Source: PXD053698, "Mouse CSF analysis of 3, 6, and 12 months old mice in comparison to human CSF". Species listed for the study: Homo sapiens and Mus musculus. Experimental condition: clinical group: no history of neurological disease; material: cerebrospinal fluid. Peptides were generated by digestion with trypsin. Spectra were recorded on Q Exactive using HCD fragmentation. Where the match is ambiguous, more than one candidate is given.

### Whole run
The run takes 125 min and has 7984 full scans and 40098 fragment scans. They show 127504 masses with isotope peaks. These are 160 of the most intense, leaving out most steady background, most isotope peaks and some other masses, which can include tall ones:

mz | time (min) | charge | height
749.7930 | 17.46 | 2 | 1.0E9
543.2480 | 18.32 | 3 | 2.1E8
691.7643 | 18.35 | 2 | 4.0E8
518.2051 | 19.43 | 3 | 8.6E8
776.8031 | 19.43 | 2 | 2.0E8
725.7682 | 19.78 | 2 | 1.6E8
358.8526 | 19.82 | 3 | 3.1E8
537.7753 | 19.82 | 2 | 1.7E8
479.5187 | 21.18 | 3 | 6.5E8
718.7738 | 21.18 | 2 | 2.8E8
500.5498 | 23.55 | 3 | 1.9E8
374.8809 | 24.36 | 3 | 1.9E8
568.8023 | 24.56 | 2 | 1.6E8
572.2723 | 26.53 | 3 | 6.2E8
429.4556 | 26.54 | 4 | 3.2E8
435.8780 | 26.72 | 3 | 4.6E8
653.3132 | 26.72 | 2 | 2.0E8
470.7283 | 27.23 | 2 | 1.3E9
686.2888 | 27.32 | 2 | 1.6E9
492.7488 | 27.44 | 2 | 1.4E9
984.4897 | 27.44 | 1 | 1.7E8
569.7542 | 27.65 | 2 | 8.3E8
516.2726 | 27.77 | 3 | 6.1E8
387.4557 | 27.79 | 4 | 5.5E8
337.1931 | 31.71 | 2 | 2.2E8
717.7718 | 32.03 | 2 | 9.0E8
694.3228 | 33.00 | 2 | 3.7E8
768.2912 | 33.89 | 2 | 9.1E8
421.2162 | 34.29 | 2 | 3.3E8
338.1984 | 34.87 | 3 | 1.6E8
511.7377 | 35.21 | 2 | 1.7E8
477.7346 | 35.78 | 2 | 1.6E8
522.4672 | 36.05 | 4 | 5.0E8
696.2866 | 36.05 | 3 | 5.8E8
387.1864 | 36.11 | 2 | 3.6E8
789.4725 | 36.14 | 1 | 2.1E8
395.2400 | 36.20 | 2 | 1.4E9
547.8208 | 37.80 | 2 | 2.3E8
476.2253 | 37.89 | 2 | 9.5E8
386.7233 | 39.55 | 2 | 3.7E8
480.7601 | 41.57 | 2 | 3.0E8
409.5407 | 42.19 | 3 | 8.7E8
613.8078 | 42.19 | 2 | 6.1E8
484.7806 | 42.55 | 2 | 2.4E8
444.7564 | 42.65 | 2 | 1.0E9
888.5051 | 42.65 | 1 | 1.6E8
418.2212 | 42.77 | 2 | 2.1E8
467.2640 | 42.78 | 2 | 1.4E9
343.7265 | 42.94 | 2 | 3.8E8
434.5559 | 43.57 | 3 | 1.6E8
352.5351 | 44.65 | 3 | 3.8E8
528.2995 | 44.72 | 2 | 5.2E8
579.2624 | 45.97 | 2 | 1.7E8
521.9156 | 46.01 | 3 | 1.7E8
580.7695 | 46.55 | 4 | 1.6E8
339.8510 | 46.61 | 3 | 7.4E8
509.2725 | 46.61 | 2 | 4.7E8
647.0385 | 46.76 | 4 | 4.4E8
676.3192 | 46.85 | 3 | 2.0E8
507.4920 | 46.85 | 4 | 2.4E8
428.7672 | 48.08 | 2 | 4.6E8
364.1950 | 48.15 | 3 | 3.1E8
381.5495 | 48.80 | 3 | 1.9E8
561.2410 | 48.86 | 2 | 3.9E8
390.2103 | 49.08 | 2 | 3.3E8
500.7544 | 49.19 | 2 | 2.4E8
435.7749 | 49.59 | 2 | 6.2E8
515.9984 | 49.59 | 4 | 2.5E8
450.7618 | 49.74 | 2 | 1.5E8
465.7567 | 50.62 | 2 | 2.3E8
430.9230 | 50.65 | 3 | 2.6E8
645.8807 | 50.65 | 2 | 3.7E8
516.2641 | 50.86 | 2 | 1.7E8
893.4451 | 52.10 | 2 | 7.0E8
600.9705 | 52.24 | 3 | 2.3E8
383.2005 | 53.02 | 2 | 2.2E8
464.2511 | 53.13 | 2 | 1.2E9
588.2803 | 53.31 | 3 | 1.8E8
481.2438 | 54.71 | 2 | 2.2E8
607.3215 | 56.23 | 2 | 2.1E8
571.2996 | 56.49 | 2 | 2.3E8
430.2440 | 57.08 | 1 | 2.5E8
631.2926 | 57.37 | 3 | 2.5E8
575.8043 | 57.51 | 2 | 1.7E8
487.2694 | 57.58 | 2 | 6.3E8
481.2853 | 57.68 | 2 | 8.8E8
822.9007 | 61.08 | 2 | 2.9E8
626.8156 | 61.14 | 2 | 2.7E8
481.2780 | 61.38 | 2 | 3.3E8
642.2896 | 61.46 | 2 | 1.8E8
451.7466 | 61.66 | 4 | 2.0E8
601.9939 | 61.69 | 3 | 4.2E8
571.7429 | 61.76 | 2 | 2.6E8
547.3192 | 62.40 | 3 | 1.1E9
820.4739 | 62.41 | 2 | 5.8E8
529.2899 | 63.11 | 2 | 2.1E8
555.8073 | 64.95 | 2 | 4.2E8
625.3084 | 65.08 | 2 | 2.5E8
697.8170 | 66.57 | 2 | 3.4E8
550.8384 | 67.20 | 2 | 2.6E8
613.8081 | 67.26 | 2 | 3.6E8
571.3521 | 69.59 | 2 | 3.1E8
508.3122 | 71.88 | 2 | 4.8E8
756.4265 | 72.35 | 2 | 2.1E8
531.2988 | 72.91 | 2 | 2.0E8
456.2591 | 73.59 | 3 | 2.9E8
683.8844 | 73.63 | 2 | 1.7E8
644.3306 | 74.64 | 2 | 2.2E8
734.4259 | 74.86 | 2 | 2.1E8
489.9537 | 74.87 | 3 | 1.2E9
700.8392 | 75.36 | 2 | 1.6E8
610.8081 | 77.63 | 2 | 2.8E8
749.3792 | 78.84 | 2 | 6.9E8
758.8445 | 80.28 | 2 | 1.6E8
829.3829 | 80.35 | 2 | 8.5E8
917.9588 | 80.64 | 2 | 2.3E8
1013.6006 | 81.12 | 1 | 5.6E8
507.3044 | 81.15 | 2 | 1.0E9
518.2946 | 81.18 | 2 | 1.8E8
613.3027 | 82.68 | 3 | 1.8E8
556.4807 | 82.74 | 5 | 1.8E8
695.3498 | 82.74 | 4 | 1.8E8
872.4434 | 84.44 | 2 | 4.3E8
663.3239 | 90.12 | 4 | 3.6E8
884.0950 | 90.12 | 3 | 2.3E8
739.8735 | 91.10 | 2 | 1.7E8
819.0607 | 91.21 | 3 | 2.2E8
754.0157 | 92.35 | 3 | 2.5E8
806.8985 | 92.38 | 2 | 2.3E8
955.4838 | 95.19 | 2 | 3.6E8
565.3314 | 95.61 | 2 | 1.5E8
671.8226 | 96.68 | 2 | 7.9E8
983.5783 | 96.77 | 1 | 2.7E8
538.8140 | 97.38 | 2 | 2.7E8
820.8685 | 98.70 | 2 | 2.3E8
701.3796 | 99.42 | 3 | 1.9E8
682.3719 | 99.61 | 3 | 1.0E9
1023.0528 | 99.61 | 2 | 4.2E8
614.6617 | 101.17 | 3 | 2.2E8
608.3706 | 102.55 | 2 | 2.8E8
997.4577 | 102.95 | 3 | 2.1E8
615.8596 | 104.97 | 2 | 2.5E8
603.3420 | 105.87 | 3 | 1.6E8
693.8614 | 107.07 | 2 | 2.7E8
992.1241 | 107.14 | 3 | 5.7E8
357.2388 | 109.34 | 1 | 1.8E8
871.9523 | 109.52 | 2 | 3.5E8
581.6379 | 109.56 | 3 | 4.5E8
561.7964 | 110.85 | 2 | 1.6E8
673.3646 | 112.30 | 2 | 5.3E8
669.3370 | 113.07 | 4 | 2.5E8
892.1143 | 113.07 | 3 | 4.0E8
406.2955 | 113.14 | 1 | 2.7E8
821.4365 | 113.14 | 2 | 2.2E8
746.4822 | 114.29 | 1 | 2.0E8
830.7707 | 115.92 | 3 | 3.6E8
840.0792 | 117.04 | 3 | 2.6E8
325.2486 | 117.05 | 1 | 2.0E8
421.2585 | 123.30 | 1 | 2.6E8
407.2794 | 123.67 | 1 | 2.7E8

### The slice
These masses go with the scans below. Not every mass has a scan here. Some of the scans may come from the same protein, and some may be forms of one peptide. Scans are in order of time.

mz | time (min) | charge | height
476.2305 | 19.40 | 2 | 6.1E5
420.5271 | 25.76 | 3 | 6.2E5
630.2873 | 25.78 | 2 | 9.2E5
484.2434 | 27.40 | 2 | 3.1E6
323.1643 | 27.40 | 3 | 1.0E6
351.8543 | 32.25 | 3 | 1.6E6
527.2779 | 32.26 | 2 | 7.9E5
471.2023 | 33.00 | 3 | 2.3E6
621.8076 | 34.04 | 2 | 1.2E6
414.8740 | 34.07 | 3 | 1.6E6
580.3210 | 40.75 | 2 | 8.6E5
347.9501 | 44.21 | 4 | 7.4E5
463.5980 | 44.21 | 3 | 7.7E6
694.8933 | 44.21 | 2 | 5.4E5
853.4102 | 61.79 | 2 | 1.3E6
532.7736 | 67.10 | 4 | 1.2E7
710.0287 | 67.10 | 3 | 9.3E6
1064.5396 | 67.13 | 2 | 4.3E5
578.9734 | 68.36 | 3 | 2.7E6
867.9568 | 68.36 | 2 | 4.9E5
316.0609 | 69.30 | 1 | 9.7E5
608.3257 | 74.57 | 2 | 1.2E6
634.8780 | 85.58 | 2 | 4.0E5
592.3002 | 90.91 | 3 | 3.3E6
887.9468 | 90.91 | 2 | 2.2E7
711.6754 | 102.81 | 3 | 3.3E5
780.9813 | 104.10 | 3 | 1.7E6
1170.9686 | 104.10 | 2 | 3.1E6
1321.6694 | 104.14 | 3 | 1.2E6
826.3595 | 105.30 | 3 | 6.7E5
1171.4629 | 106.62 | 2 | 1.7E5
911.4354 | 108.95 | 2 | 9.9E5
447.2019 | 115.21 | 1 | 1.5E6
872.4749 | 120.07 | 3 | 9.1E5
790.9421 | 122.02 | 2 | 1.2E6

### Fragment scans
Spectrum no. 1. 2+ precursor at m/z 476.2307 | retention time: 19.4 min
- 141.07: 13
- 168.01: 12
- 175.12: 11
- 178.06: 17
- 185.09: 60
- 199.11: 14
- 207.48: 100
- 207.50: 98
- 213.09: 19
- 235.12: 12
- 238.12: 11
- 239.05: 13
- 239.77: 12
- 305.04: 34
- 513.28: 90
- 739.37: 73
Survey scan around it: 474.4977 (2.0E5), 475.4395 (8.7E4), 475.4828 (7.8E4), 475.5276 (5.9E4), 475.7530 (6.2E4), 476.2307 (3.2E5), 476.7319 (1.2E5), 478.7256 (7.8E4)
Shortlist:
1. DPPEPGSPR 90%
Matched peaks:
m/z 175.12: y_1
m/z 185.09: a_2
m/z 213.09: b_2
m/z 513.28: y_5
m/z 739.37: y_7

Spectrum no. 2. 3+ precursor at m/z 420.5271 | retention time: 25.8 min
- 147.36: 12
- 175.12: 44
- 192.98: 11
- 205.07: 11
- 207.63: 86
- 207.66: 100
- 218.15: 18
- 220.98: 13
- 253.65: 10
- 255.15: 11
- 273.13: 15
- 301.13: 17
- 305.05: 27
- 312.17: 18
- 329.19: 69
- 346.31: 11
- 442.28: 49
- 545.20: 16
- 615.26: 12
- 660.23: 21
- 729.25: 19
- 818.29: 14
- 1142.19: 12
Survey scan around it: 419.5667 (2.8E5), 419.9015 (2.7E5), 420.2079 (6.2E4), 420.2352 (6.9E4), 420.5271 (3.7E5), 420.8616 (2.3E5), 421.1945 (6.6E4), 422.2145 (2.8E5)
Shortlist:
1. HYDEDSAIGPR 99%
Matched peaks:
m/z 175.12: y_1
m/z 255.15: y_2-NH3
m/z 273.13: a_2
m/z 301.13: b_2
m/z 312.17: y_3-NH3
m/z 329.19: y_3
m/z 442.28: y_4
m/z 545.20: b_4
m/z 660.23: b_5
m/z 729.25: b_6-H2O
m/z 818.29: b_7

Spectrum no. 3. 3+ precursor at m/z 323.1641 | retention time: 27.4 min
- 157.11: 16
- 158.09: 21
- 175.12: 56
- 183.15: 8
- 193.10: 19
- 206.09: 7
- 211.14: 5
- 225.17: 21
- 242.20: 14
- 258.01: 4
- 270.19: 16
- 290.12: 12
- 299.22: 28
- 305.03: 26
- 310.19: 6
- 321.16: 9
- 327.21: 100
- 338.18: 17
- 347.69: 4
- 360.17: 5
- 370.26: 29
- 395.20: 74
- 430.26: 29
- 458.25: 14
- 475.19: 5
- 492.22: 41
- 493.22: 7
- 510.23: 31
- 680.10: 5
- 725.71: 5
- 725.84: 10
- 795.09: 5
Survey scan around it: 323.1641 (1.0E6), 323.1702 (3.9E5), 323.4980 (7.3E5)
Shortlist:
1. RLGMDGYR 99%
Matched peaks:
m/z 157.11: y_1-H2O
m/z 158.09: y_1-NH3
m/z 175.12: y_1
m/z 242.20: a_2
m/z 270.19: b_2
m/z 299.22: a_3
m/z 310.19: b_3-NH3
m/z 321.16: y_2-NH3
m/z 327.21: b_3
m/z 338.18: y_2
m/z 395.20: y_3
m/z 430.26: a_4
m/z 458.25: b_4
m/z 492.22: y_4-H2O
m/z 510.23: y_4

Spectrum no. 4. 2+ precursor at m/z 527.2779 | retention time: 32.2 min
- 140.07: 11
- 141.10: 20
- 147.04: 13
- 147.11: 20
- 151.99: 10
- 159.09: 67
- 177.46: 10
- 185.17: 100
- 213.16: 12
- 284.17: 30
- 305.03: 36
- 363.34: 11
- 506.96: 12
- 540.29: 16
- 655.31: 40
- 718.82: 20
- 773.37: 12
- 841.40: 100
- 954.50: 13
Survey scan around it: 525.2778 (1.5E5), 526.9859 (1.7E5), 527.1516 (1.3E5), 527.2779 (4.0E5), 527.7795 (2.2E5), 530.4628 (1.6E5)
Shortlist:
1. VLWDQQHK 99%
Matched peaks:
m/z 147.11: y_1
m/z 159.09: immonium W
m/z 185.17: a_2
m/z 213.16: b_2
m/z 284.17: y_2
m/z 540.29: y_4
m/z 655.31: y_5
m/z 841.40: y_6

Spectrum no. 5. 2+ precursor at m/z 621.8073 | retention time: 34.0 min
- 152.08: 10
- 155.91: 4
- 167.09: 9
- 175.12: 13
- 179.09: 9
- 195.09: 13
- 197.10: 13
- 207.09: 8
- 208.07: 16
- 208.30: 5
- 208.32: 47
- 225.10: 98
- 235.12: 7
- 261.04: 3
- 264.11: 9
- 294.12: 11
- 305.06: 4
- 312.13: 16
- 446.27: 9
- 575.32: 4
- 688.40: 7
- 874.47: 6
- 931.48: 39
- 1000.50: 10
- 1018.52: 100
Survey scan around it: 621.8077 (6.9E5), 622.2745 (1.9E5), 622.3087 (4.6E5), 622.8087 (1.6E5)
Shortlist:
1. SHSGGELESLAR 99%
Matched peaks:
m/z 175.12: y_1
m/z 197.10: a_2
m/z 207.09: b_2-H2O
m/z 225.10: b_2
m/z 294.12: b_3-H2O
m/z 312.13: b_3
m/z 446.27: y_4
m/z 575.32: y_5
m/z 688.40: y_6
m/z 874.47: y_8
m/z 931.48: y_9
m/z 1000.50: y_10-H2O
m/z 1018.52: y_10

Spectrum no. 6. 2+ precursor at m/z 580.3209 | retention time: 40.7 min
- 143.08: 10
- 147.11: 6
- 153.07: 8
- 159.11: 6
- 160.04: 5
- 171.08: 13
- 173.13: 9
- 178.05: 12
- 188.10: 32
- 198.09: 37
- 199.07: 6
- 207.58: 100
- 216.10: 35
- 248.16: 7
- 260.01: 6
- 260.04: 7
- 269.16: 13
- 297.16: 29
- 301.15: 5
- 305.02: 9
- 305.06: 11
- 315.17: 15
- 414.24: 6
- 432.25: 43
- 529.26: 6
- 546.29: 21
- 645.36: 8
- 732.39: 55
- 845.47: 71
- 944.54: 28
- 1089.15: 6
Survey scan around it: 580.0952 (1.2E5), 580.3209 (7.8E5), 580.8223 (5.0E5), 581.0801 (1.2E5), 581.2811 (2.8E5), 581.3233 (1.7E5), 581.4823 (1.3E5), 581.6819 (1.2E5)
Shortlist:
1. NTVISVNPSTK 99%
Matched peaks:
m/z 147.11: y_1
m/z 188.10: a_2
m/z 198.09: b_2-H2O
m/z 199.07: b_2-NH3
m/z 216.10: b_2
m/z 248.16: y_2
m/z 297.16: b_3-H2O
m/z 301.15: SVN internal
m/z 315.17: b_3
m/z 432.25: y_4
m/z 529.26: y_5-NH3
m/z 546.29: y_5
m/z 645.36: y_6
m/z 732.39: y_7
m/z 845.47: y_8
m/z 944.54: y_9

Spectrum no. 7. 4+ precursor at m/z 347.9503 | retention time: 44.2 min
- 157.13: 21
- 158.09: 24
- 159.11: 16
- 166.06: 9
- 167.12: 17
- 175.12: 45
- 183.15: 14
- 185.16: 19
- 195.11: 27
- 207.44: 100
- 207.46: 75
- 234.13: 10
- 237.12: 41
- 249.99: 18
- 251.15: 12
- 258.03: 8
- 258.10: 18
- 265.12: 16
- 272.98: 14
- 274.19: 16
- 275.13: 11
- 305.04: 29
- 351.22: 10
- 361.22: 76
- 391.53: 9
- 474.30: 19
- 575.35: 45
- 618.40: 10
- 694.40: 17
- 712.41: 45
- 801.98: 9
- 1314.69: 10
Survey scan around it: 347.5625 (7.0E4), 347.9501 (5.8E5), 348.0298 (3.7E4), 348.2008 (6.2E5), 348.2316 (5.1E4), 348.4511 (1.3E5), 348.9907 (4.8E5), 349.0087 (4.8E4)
Shortlist:
1. NALGAIHHTISVR 99%
Matched peaks:
m/z 158.09: a_2
m/z 175.12: y_1
m/z 274.19: y_2
m/z 361.22: y_3
m/z 474.30: y_4
m/z 575.35: y_5
m/z 694.40: y_6-H2O
m/z 712.41: y_6

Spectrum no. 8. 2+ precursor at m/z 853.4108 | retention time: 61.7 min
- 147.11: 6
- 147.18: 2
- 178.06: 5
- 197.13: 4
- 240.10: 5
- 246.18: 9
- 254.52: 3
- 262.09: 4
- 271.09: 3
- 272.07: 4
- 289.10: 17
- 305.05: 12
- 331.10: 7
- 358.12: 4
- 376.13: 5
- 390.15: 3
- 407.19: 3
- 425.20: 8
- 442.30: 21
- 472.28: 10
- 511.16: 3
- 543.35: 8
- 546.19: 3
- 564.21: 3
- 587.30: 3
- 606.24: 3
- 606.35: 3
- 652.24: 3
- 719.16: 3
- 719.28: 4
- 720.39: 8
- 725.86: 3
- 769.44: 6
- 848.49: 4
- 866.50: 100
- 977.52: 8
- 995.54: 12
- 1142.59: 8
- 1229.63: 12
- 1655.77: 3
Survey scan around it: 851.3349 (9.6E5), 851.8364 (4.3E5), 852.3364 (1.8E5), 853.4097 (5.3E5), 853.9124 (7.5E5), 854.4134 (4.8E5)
Shortlist:
1. STC(cam)QSFEPPETPVVK 99%
Matched peaks:
m/z 147.11: y_1
m/z 197.13: PV internal
m/z 246.18: y_2
m/z 262.09: TC(cam) internal
m/z 289.10: C(cam)Q internal
m/z 331.10: b_3-H2O
m/z 358.12: C(cam)QS-H2O internal
m/z 376.13: C(cam)QS internal
m/z 425.20: PPET internal
m/z 442.30: y_4
m/z 543.35: y_5
m/z 546.19: b_5-H2O
m/z 769.44: y_7
m/z 848.49: y_8-H2O
m/z 866.50: y_8
m/z 995.54: y_9
m/z 1229.63: y_11

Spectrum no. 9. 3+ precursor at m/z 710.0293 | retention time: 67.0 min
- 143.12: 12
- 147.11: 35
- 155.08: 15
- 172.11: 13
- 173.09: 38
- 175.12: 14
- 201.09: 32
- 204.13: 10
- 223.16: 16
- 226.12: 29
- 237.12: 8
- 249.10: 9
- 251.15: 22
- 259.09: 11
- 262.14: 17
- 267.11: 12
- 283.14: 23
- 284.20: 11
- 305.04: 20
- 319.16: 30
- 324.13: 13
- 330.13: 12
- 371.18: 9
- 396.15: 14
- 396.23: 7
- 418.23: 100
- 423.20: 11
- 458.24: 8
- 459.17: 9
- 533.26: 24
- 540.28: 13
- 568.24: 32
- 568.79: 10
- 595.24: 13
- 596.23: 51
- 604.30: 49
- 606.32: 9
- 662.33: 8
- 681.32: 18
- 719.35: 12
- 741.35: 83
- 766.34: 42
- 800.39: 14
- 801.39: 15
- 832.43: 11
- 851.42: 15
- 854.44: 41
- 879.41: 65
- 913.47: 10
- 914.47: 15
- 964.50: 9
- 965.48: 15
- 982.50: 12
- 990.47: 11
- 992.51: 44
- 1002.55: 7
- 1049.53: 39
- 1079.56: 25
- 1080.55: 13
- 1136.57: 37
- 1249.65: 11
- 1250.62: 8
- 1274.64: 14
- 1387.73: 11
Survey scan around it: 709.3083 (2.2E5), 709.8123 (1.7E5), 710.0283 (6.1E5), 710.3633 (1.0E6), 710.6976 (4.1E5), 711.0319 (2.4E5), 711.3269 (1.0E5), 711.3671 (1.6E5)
Shortlist:
1. AEEEHLGILGPQLHADVGDK 99%
Matched peaks:
m/z 147.11: y_1
m/z 155.08: GP internal
m/z 173.09: a_2
m/z 201.09: b_2
m/z 223.16: HL-CO internal
m/z 226.12: PQ internal
m/z 249.10: EH-H2O internal
m/z 251.15: HL internal
m/z 259.09: EE internal
m/z 262.14: y_2
m/z 267.11: EH internal
m/z 283.14: GPQ internal
m/z 284.20: LGI internal
m/z 319.16: y_3
m/z 324.13: HAD internal
m/z 330.13: b_3
m/z 371.18: y_7²⁺
m/z 396.15: EEH internal
m/z 396.23: LGPQ internal
m/z 418.23: y_4
m/z 423.20: HADV internal
m/z 459.17: b_4
m/z 533.26: y_5
m/z 540.28: y_10²⁺
m/z 568.24: a_5
m/z 568.79: y_11²⁺
m/z 596.23: b_5
m/z 604.30: y_6
m/z 662.33: PQLHAD internal
m/z 741.35: y_7
m/z 766.34: b_7
m/z 851.42: a_8
m/z 854.44: y_8
m/z 879.41: b_8
m/z 964.50: y_18²⁺
m/z 965.48: y_9-NH3
m/z 982.50: y_9
m/z 992.51: b_9
m/z 1049.53: b_10
m/z 1079.56: y_10
m/z 1136.57: y_11
m/z 1249.65: y_12
m/z 1274.64: b_12
m/z 1387.73: b_13

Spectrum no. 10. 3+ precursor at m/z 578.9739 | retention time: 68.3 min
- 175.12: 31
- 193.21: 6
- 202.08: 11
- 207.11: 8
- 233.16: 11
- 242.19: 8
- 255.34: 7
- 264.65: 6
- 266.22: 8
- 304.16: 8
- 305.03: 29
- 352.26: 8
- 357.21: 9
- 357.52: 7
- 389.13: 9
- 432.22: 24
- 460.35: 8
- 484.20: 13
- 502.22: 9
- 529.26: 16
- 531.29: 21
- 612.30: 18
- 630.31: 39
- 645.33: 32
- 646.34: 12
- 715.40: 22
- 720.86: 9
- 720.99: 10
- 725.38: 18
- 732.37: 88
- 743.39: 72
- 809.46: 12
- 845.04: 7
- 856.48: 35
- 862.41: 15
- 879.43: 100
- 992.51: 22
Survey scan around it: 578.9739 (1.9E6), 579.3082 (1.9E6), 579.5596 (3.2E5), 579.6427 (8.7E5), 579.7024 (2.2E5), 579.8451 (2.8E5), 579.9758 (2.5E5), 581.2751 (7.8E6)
Shortlist:
1. KIDGDTIIFSNVQER 99%
Matched peaks:
m/z 175.12: y_1
m/z 202.08: SN internal
m/z 242.19: b_2
m/z 304.16: y_2
m/z 357.21: b_3
m/z 389.13: DGDT internal
m/z 432.22: y_3
m/z 529.26: b_5
m/z 531.29: y_4
m/z 612.30: b_6-H2O
m/z 630.31: b_6
m/z 645.33: y_5
m/z 715.40: a_7
m/z 725.38: b_7-H2O
m/z 732.37: y_6
m/z 743.39: b_7
m/z 856.48: b_8
m/z 862.41: y_7-NH3
m/z 879.43: y_7
m/z 992.51: y_8

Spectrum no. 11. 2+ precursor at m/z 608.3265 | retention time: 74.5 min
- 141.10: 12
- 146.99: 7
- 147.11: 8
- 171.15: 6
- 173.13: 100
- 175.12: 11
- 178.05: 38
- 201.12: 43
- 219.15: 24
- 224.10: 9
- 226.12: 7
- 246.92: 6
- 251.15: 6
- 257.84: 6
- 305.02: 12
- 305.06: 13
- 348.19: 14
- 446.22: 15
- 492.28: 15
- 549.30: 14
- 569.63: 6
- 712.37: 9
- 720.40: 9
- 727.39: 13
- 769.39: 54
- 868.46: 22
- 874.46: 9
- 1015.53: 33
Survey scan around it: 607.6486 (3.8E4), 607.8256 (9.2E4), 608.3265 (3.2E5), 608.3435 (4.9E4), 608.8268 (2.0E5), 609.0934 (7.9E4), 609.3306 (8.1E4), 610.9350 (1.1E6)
Shortlist:
1. TVFVGYGPTFK 99%
Matched peaks:
m/z 147.11: y_1
m/z 173.13: a_2
m/z 201.12: b_2
m/z 348.19: b_3
m/z 492.28: y_4
m/z 549.30: y_5
m/z 712.37: y_6
m/z 769.39: y_7
m/z 868.46: y_8
m/z 1015.53: y_9

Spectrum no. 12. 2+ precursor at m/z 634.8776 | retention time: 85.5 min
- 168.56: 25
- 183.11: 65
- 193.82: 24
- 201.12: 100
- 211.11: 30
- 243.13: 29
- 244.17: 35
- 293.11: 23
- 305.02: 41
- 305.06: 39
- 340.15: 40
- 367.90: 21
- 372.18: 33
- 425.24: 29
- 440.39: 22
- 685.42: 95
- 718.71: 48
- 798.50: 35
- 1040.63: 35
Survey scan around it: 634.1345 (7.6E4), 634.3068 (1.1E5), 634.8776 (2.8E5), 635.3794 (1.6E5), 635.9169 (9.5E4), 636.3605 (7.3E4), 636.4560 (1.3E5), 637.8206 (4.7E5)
Shortlist:
1. EVELIIQVTPK 90%
Matched peaks:
m/z 201.12: a_2
m/z 211.11: b_2-H2O
m/z 243.13: EL internal
m/z 244.17: y_2
m/z 340.15: b_3-H2O
m/z 685.42: y_6
m/z 798.50: y_7
m/z 1040.63: y_9

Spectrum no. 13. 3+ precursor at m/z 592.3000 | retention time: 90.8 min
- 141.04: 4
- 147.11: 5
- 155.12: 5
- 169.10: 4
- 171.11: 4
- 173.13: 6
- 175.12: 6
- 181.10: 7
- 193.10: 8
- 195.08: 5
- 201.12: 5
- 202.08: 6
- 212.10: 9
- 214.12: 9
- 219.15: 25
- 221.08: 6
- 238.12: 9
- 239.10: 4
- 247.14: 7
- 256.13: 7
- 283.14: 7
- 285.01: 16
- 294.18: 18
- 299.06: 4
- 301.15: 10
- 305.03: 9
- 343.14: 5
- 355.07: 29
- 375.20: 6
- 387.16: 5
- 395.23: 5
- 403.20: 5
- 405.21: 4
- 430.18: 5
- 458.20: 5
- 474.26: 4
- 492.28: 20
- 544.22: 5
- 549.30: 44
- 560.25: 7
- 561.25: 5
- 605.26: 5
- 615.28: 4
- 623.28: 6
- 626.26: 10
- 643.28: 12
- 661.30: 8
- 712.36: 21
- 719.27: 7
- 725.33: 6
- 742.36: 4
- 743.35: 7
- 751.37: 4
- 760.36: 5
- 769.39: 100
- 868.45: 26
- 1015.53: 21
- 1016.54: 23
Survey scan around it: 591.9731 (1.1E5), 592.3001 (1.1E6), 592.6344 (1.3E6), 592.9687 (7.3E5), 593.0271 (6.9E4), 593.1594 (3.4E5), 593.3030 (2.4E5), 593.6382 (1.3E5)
Compared with scan 11, this peptide measures about 559.24 Da heavier. Shared peaks include that scan's y_1, y_4, y_5, y_6, y_7, y_8 and y_9. Moved by the same mass: that scan's b_2 to 760.36 (b_7 here).
Shortlist:
1. VNSMQTVFVGYGPTFK 99%
Matched peaks:
m/z 147.11: y_1
m/z 173.13: TV-CO internal
m/z 201.12: TV internal
m/z 202.08: NS internal
m/z 214.12: b_2
m/z 219.15: VF-CO internal
m/z 238.12: GPT-H2O internal
m/z 247.14: VF internal
m/z 256.13: GPT internal
m/z 283.14: b_3-H2O
m/z 294.18: y_2
m/z 301.15: b_3
m/z 395.23: y_3
m/z 403.20: GPTF internal
m/z 474.26: y_4-H2O
m/z 492.28: y_4
m/z 549.30: y_5
m/z 560.25: b_5
m/z 643.28: b_6-H2O
m/z 661.30: b_6
m/z 712.36: y_6
m/z 742.36: b_7-H2O
m/z 743.35: b_7-NH3
m/z 751.37: y_7-H2O
m/z 760.36: b_7
m/z 769.39: y_7
m/z 868.45: y_8
m/z 1015.53: y_9
m/z 1016.54: y_9 M+1

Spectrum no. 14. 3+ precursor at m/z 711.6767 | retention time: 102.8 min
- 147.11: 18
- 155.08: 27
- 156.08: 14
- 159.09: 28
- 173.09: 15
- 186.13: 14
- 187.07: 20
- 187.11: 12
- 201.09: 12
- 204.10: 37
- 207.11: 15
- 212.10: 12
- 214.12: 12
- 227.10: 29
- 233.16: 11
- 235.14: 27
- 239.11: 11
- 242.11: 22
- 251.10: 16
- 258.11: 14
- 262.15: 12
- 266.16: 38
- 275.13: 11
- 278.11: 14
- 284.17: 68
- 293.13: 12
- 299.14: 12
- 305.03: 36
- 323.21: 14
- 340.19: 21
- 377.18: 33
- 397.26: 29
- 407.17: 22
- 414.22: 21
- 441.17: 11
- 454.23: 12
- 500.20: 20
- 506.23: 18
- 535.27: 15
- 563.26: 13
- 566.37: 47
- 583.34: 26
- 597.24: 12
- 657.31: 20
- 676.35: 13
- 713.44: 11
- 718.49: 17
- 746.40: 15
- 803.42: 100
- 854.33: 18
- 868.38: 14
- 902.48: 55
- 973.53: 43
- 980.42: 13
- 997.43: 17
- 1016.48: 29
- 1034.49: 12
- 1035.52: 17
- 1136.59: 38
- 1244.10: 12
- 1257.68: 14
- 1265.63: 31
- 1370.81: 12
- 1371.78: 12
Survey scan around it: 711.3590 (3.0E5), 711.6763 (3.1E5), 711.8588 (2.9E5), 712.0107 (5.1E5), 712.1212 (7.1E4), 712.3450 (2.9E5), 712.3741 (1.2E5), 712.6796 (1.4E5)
Shortlist:
1. GPSSYYNVEYAVGYWIHK 99%
Matched peaks:
m/z 147.11: y_1
m/z 155.08: b_2
m/z 159.09: immonium W
m/z 214.12: a_3
m/z 242.11: b_3
m/z 266.16: y_2-H2O
m/z 284.17: y_2
m/z 377.18: YNV internal
m/z 397.26: y_3
m/z 407.17: GYW internal
m/z 506.23: YNVE internal
m/z 583.34: y_4
m/z 746.40: y_5
m/z 803.42: y_6
m/z 868.38: b_8
m/z 902.48: y_7
m/z 973.53: y_8
m/z 997.43: b_9
m/z 1136.59: y_9
m/z 1265.63: y_10

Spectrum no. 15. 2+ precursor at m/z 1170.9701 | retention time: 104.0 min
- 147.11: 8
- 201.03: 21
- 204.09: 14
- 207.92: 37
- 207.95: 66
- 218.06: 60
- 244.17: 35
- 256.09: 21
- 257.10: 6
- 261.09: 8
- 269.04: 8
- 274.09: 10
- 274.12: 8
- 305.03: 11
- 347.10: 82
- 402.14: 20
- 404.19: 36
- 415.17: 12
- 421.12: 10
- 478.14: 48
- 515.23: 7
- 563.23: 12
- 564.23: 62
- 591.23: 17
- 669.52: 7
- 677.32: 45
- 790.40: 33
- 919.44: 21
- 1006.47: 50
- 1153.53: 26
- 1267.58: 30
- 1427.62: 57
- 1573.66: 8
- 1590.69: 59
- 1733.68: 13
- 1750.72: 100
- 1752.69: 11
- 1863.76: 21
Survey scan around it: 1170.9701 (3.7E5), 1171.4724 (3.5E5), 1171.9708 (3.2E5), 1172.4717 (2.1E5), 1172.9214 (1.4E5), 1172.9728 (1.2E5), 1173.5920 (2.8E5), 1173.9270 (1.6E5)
Shortlist:
1. GC(cam)EMIC(cam)YC(cam)NFSELLC(cam)C(cam)PK 99%
Matched peaks:
m/z 147.11: y_1
m/z 218.06: b_2
m/z 244.17: y_2
m/z 261.09: EM internal
m/z 274.12: IC(cam) internal
m/z 347.10: b_3
m/z 404.19: y_3
m/z 421.12: C(cam)EM internal
m/z 478.14: b_4
m/z 563.23: a_5
m/z 564.23: y_4
m/z 591.23: b_5
m/z 677.32: y_5
m/z 790.40: y_6
m/z 919.44: y_7
m/z 1006.47: y_8
m/z 1153.53: y_9
m/z 1267.58: y_10
m/z 1427.62: y_11
m/z 1573.66: y_12-NH3
m/z 1590.69: y_12
m/z 1733.68: y_13-NH3
m/z 1750.72: y_13

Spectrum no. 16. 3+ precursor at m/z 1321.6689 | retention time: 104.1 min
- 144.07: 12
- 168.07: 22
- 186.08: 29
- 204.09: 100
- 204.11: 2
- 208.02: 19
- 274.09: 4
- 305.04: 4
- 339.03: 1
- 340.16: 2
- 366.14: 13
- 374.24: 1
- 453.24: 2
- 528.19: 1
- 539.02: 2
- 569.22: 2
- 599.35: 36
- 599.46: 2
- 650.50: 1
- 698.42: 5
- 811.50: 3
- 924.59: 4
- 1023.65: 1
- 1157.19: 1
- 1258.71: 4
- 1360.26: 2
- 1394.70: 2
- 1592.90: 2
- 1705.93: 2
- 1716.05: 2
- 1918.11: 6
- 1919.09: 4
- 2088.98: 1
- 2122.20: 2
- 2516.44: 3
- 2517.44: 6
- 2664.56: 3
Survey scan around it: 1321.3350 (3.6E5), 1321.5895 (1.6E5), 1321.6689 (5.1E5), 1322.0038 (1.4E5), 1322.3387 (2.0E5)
Shortlist:
1. VGQLQLSHNLSLVILVPQNLK plus an N-glycan near 1648 Da; its composition is open, taking the precursor as the M+2 isotope peak 90%
Matched peaks:
m/z 144.07: HexNAc fragment
m/z 168.07: HexNAc-2H2O
m/z 186.08: HexNAc-H2O
m/z 204.09: HexNAc
m/z 340.16: PQN internal
m/z 366.14: HexHexNAc
m/z 374.24: y_3
m/z 453.24: PQNL internal
m/z 528.19: Hex2HexNAc
m/z 599.35: y_5
m/z 698.42: y_6
m/z 811.50: y_7
m/z 924.59: y_8
m/z 1023.65: y_9
m/z 1157.19: Y0²⁺
m/z 1360.26: Y2²⁺
m/z 2516.44: Y1
m/z 2517.44: Y1 M+1

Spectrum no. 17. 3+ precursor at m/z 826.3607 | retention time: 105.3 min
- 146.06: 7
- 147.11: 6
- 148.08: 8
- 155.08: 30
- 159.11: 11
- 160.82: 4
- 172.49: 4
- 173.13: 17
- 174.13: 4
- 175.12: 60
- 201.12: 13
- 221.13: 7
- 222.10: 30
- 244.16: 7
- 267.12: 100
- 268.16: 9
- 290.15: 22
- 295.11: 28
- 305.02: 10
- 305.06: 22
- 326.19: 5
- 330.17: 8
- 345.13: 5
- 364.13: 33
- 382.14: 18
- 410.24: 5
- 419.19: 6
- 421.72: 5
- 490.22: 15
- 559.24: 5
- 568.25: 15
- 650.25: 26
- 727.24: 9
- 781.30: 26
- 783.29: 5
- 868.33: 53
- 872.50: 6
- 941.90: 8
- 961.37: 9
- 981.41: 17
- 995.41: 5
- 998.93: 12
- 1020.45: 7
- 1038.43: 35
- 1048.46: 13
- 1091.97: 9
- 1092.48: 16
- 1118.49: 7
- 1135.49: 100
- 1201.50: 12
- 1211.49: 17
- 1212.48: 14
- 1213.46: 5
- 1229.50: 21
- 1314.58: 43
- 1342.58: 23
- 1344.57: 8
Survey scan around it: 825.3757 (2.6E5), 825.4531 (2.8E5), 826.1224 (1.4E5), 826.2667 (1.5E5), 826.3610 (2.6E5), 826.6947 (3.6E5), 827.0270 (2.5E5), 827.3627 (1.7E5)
Shortlist: not identified

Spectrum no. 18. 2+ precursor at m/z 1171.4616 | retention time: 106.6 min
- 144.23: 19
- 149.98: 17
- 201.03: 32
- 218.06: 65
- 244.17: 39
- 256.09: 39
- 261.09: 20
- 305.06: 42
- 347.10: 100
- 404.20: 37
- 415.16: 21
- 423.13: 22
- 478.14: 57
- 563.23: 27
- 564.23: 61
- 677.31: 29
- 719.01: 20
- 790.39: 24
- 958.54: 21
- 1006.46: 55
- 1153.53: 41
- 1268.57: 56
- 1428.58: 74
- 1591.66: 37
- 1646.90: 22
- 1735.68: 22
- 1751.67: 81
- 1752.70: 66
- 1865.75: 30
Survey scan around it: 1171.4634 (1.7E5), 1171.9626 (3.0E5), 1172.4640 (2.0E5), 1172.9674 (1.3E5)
Relative to scan 15, the neutral mass is about 0.98 Da heavier. Recurring here: that scan's b_4, y_2, y_3, y_4, y_5, y_6, y_8 and y_9. Shifted by that mass: scan 15's y_10 to 1268.57, y_11 to 1428.58, y_12 to 1591.66, y_13 to 1751.67.
Shortlist:
1. GC(cam)EMIC(cam)YC(cam)N(deam)FSELLC(cam)C(cam)PK 99%
Matched peaks:
m/z 218.06: b_2
m/z 244.17: y_2
m/z 261.09: EM internal
m/z 347.10: b_3
m/z 404.20: y_3
m/z 423.13: C(cam)N(deam)F internal
m/z 478.14: b_4
m/z 564.23: y_4
m/z 677.31: y_5
m/z 790.39: y_6
m/z 1006.46: y_8
m/z 1153.53: y_9
m/z 1268.57: y_10
m/z 1428.58: y_11
m/z 1591.66: y_12
m/z 1751.67: y_13

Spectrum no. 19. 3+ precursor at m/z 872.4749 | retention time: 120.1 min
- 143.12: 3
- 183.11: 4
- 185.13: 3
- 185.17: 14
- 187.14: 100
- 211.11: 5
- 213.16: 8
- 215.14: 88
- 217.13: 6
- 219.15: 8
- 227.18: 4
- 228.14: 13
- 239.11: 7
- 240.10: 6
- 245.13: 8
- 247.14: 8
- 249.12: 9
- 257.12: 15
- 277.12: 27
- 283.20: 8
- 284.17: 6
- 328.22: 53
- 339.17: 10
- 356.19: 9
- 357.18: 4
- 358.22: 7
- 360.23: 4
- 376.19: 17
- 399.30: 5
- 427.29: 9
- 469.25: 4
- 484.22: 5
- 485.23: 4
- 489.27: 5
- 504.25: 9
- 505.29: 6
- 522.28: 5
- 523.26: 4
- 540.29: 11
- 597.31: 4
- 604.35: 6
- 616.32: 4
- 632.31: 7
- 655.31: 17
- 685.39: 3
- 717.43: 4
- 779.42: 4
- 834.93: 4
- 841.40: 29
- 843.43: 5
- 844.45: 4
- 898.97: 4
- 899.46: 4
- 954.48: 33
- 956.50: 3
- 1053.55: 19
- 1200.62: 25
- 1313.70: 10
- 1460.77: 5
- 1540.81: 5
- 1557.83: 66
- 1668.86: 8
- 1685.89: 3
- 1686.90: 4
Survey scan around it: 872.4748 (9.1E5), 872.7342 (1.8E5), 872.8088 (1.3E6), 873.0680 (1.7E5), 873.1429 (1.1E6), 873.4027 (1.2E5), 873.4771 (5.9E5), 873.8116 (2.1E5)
Against scan 4, this peptide measures about 1561.86 Da heavier. The peaks in common include scan 4's y_2, y_4, y_5 and y_6.
Shortlist:
1. TLLVFEVQQPFLFVLWDQQHK 99%
Matched peaks:
m/z 185.17: LV-CO internal
m/z 187.14: a_2
m/z 213.16: LV internal
m/z 215.14: b_2
m/z 217.13: PF-CO internal
m/z 219.15: VF-CO internal
m/z 227.18: LL internal
m/z 228.14: VQ internal
m/z 245.13: PF internal
m/z 247.14: VF internal
m/z 249.12: FE-CO internal
m/z 257.12: QQ internal
m/z 277.12: FE internal
m/z 284.17: y_2
m/z 328.22: b_3
m/z 339.17: EVQ-H2O internal
m/z 356.19: VQQ internal
m/z 357.18: EVQ internal
m/z 358.22: PFL internal
m/z 360.23: LVF internal
m/z 376.19: VFE internal
m/z 399.30: a_4
m/z 427.29: b_4
m/z 489.27: LVFE internal
m/z 504.25: FEVQ internal
m/z 505.29: PFLF internal
m/z 522.28: y_4-H2O
m/z 523.26: y_4-NH3
m/z 540.29: y_4
m/z 604.35: PFLFV internal
m/z 655.31: y_5
m/z 685.39: b_6-H2O
m/z 717.43: PFLFVL internal
m/z 779.42: y_12²⁺
m/z 834.93: y_13-NH3²⁺
m/z 841.40: y_6
m/z 954.48: y_7
m/z 1053.55: y_8
m/z 1200.62: y_9
m/z 1313.70: y_10
m/z 1460.77: y_11
m/z 1540.81: y_12-NH3
m/z 1557.83: y_12
m/z 1668.86: y_13-NH3
m/z 1685.89: y_13
m/z 1686.90: y_13 M+1

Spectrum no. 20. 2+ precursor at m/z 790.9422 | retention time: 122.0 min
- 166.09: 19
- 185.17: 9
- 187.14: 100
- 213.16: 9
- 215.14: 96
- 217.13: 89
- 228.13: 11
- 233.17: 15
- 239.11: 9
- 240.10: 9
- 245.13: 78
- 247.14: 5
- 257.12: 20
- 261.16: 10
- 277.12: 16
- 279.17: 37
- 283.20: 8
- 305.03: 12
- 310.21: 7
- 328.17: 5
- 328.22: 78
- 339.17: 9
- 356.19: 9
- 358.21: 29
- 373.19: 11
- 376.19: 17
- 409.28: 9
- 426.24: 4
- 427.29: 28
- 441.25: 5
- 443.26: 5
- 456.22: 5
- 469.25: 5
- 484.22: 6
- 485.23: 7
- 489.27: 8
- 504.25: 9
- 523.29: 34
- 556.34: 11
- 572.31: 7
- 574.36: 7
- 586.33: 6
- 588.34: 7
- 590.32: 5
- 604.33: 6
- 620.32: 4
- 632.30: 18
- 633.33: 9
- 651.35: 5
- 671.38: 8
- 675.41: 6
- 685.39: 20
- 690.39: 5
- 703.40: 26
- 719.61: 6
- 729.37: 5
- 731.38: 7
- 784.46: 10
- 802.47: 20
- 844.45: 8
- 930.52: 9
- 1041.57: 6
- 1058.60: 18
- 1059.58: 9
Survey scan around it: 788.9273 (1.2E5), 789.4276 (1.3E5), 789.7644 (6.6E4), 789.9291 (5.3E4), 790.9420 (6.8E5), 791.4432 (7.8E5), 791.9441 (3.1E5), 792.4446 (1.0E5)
Against scan 19, this peptide measures about 1034.53 Da lighter. Recurring here: that scan's b_2, b_3 and b_4. Moved by the same mass: scan 19's y_9 to 166.09 (y_1 here), y_10 to 279.17 (y_2 here), y_11 to 426.24 (y_3 here), y_12 to 523.29 (y_4 here), y_13 to 651.35 (y_5 here).
Shortlist:
1. TLLVFEVQQPFLF 99%
Matched peaks:
m/z 166.09: y_1
m/z 185.17: LV-CO internal
m/z 187.14: a_2
m/z 213.16: LV internal
m/z 215.14: b_2
m/z 217.13: PF-CO internal
m/z 228.13: VQ internal
m/z 245.13: PF internal
m/z 247.14: VF internal
m/z 257.12: QQ internal
m/z 261.16: y_2-H2O
m/z 277.12: FE internal
m/z 279.17: y_2
m/z 310.21: b_3-H2O
m/z 328.22: b_3
m/z 356.19: VQQ internal
m/z 358.21: PFL internal
m/z 373.19: QPF internal
m/z 376.19: VFE internal
m/z 409.28: b_4-H2O
m/z 426.24: y_3
m/z 427.29: b_4
m/z 485.23: EVQQ internal
m/z 489.27: LVFE internal
m/z 504.25: FEVQ internal
m/z 523.29: y_4
m/z 556.34: b_5-H2O
m/z 574.36: b_5
m/z 651.35: y_5
m/z 675.41: a_6
m/z 685.39: b_6-H2O
m/z 703.40: b_6
m/z 784.46: b_7-H2O
m/z 802.47: b_7
m/z 930.52: b_8
m/z 1041.57: b_9-NH3
m/z 1058.60: b_9

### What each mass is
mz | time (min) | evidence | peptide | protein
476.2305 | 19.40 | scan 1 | DPPEPGSPR | CSF1
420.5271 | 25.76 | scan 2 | HYDEDSAIGPR | ECRG4
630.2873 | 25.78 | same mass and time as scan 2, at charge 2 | HYDEDSAIGPR | ECRG4
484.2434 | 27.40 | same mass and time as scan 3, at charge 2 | RLGMDGYR | LYZ
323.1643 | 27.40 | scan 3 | RLGMDGYR | LYZ
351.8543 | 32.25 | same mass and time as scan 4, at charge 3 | VLWDQQHK | SERPING1
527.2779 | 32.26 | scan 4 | VLWDQQHK | SERPING1
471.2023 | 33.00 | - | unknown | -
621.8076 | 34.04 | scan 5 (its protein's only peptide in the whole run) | SHSGGELESLAR | PDGFB (rests on one peptide)
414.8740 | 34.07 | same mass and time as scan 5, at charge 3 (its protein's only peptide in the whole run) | SHSGGELESLAR | PDGFB (rests on one peptide)
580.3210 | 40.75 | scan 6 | NTVISVNPSTK | VCAM1
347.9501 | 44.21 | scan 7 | NALGAIHHTISVR | NRCAM
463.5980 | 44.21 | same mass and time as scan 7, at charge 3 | NALGAIHHTISVR | NRCAM
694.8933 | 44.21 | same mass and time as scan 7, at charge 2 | NALGAIHHTISVR | NRCAM
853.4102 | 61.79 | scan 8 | STC(cam)QSFEPPETPVVK | CSF1
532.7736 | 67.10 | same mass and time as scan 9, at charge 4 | AEEEHLGILGPQLHADVGDK | CP
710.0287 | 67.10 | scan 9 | AEEEHLGILGPQLHADVGDK | CP
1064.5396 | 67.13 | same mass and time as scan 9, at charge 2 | AEEEHLGILGPQLHADVGDK | CP
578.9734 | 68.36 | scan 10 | KIDGDTIIFSNVQER | NRCAM
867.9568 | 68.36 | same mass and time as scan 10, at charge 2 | KIDGDTIIFSNVQER | NRCAM
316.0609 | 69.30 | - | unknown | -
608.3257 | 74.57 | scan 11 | TVFVGYGPTFK | Enpp2
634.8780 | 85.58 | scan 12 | EVELIIQVTPK | VCAM1
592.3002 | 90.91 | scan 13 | VNSMQTVFVGYGPTFK | Enpp2
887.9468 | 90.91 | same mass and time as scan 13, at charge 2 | VNSMQTVFVGYGPTFK | Enpp2
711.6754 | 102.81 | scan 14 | GPSSYYNVEYAVGYWIHK | CHI3L2
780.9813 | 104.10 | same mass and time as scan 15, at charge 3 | GC(cam)EMIC(cam)YC(cam)NFSELLC(cam)C(cam)PK | SCRG1
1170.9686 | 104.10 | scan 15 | GC(cam)EMIC(cam)YC(cam)NFSELLC(cam)C(cam)PK | SCRG1
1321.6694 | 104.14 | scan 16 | VGQLQLSHNLSLVILVPQNLK carrying about 1648 Da of N-glycan of unsettled composition, taking the precursor as the M+2 isotope peak | SERPING1
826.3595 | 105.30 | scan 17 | unknown | -
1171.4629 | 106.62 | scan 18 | GC(cam)EMIC(cam)YC(cam)N(deam)FSELLC(cam)C(cam)PK | SCRG1
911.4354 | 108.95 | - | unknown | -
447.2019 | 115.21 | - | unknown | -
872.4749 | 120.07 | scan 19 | TLLVFEVQQPFLFVLWDQQHK | SERPING1
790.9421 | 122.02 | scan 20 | TLLVFEVQQPFLF | SERPING1

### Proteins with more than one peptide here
- Scans 1 and 8: 2 peptides of Macrophage colony-stimulating factor 1 (CSF1, P09603). These scans cover residues 256-270 and 396-404 of its 554 residues.
- Scans 4, 16, 19 and 20: 4 peptides of Plasma protease C1 inhibitor (SERPING1, P05155). These scans cover residues 344-364 and 467-487 of its 500 residues.
- Scans 6 and 12: 2 peptides of Vascular cell adhesion protein 1 (VCAM1, P19320). These scans cover residues 225-235 and 591-601 of its 739 residues.
- Scans 7 and 10: 2 peptides of Neuronal cell adhesion molecule (NRCAM, Q92823). These scans cover residues 344-356 and 411-425 of its 1304 residues.
- Scans 11 and 13: 2 peptides of Autotaxin (Enpp2, Q9R1E6, Mus musculus). These scans cover residues 480-495 of its 862 residues.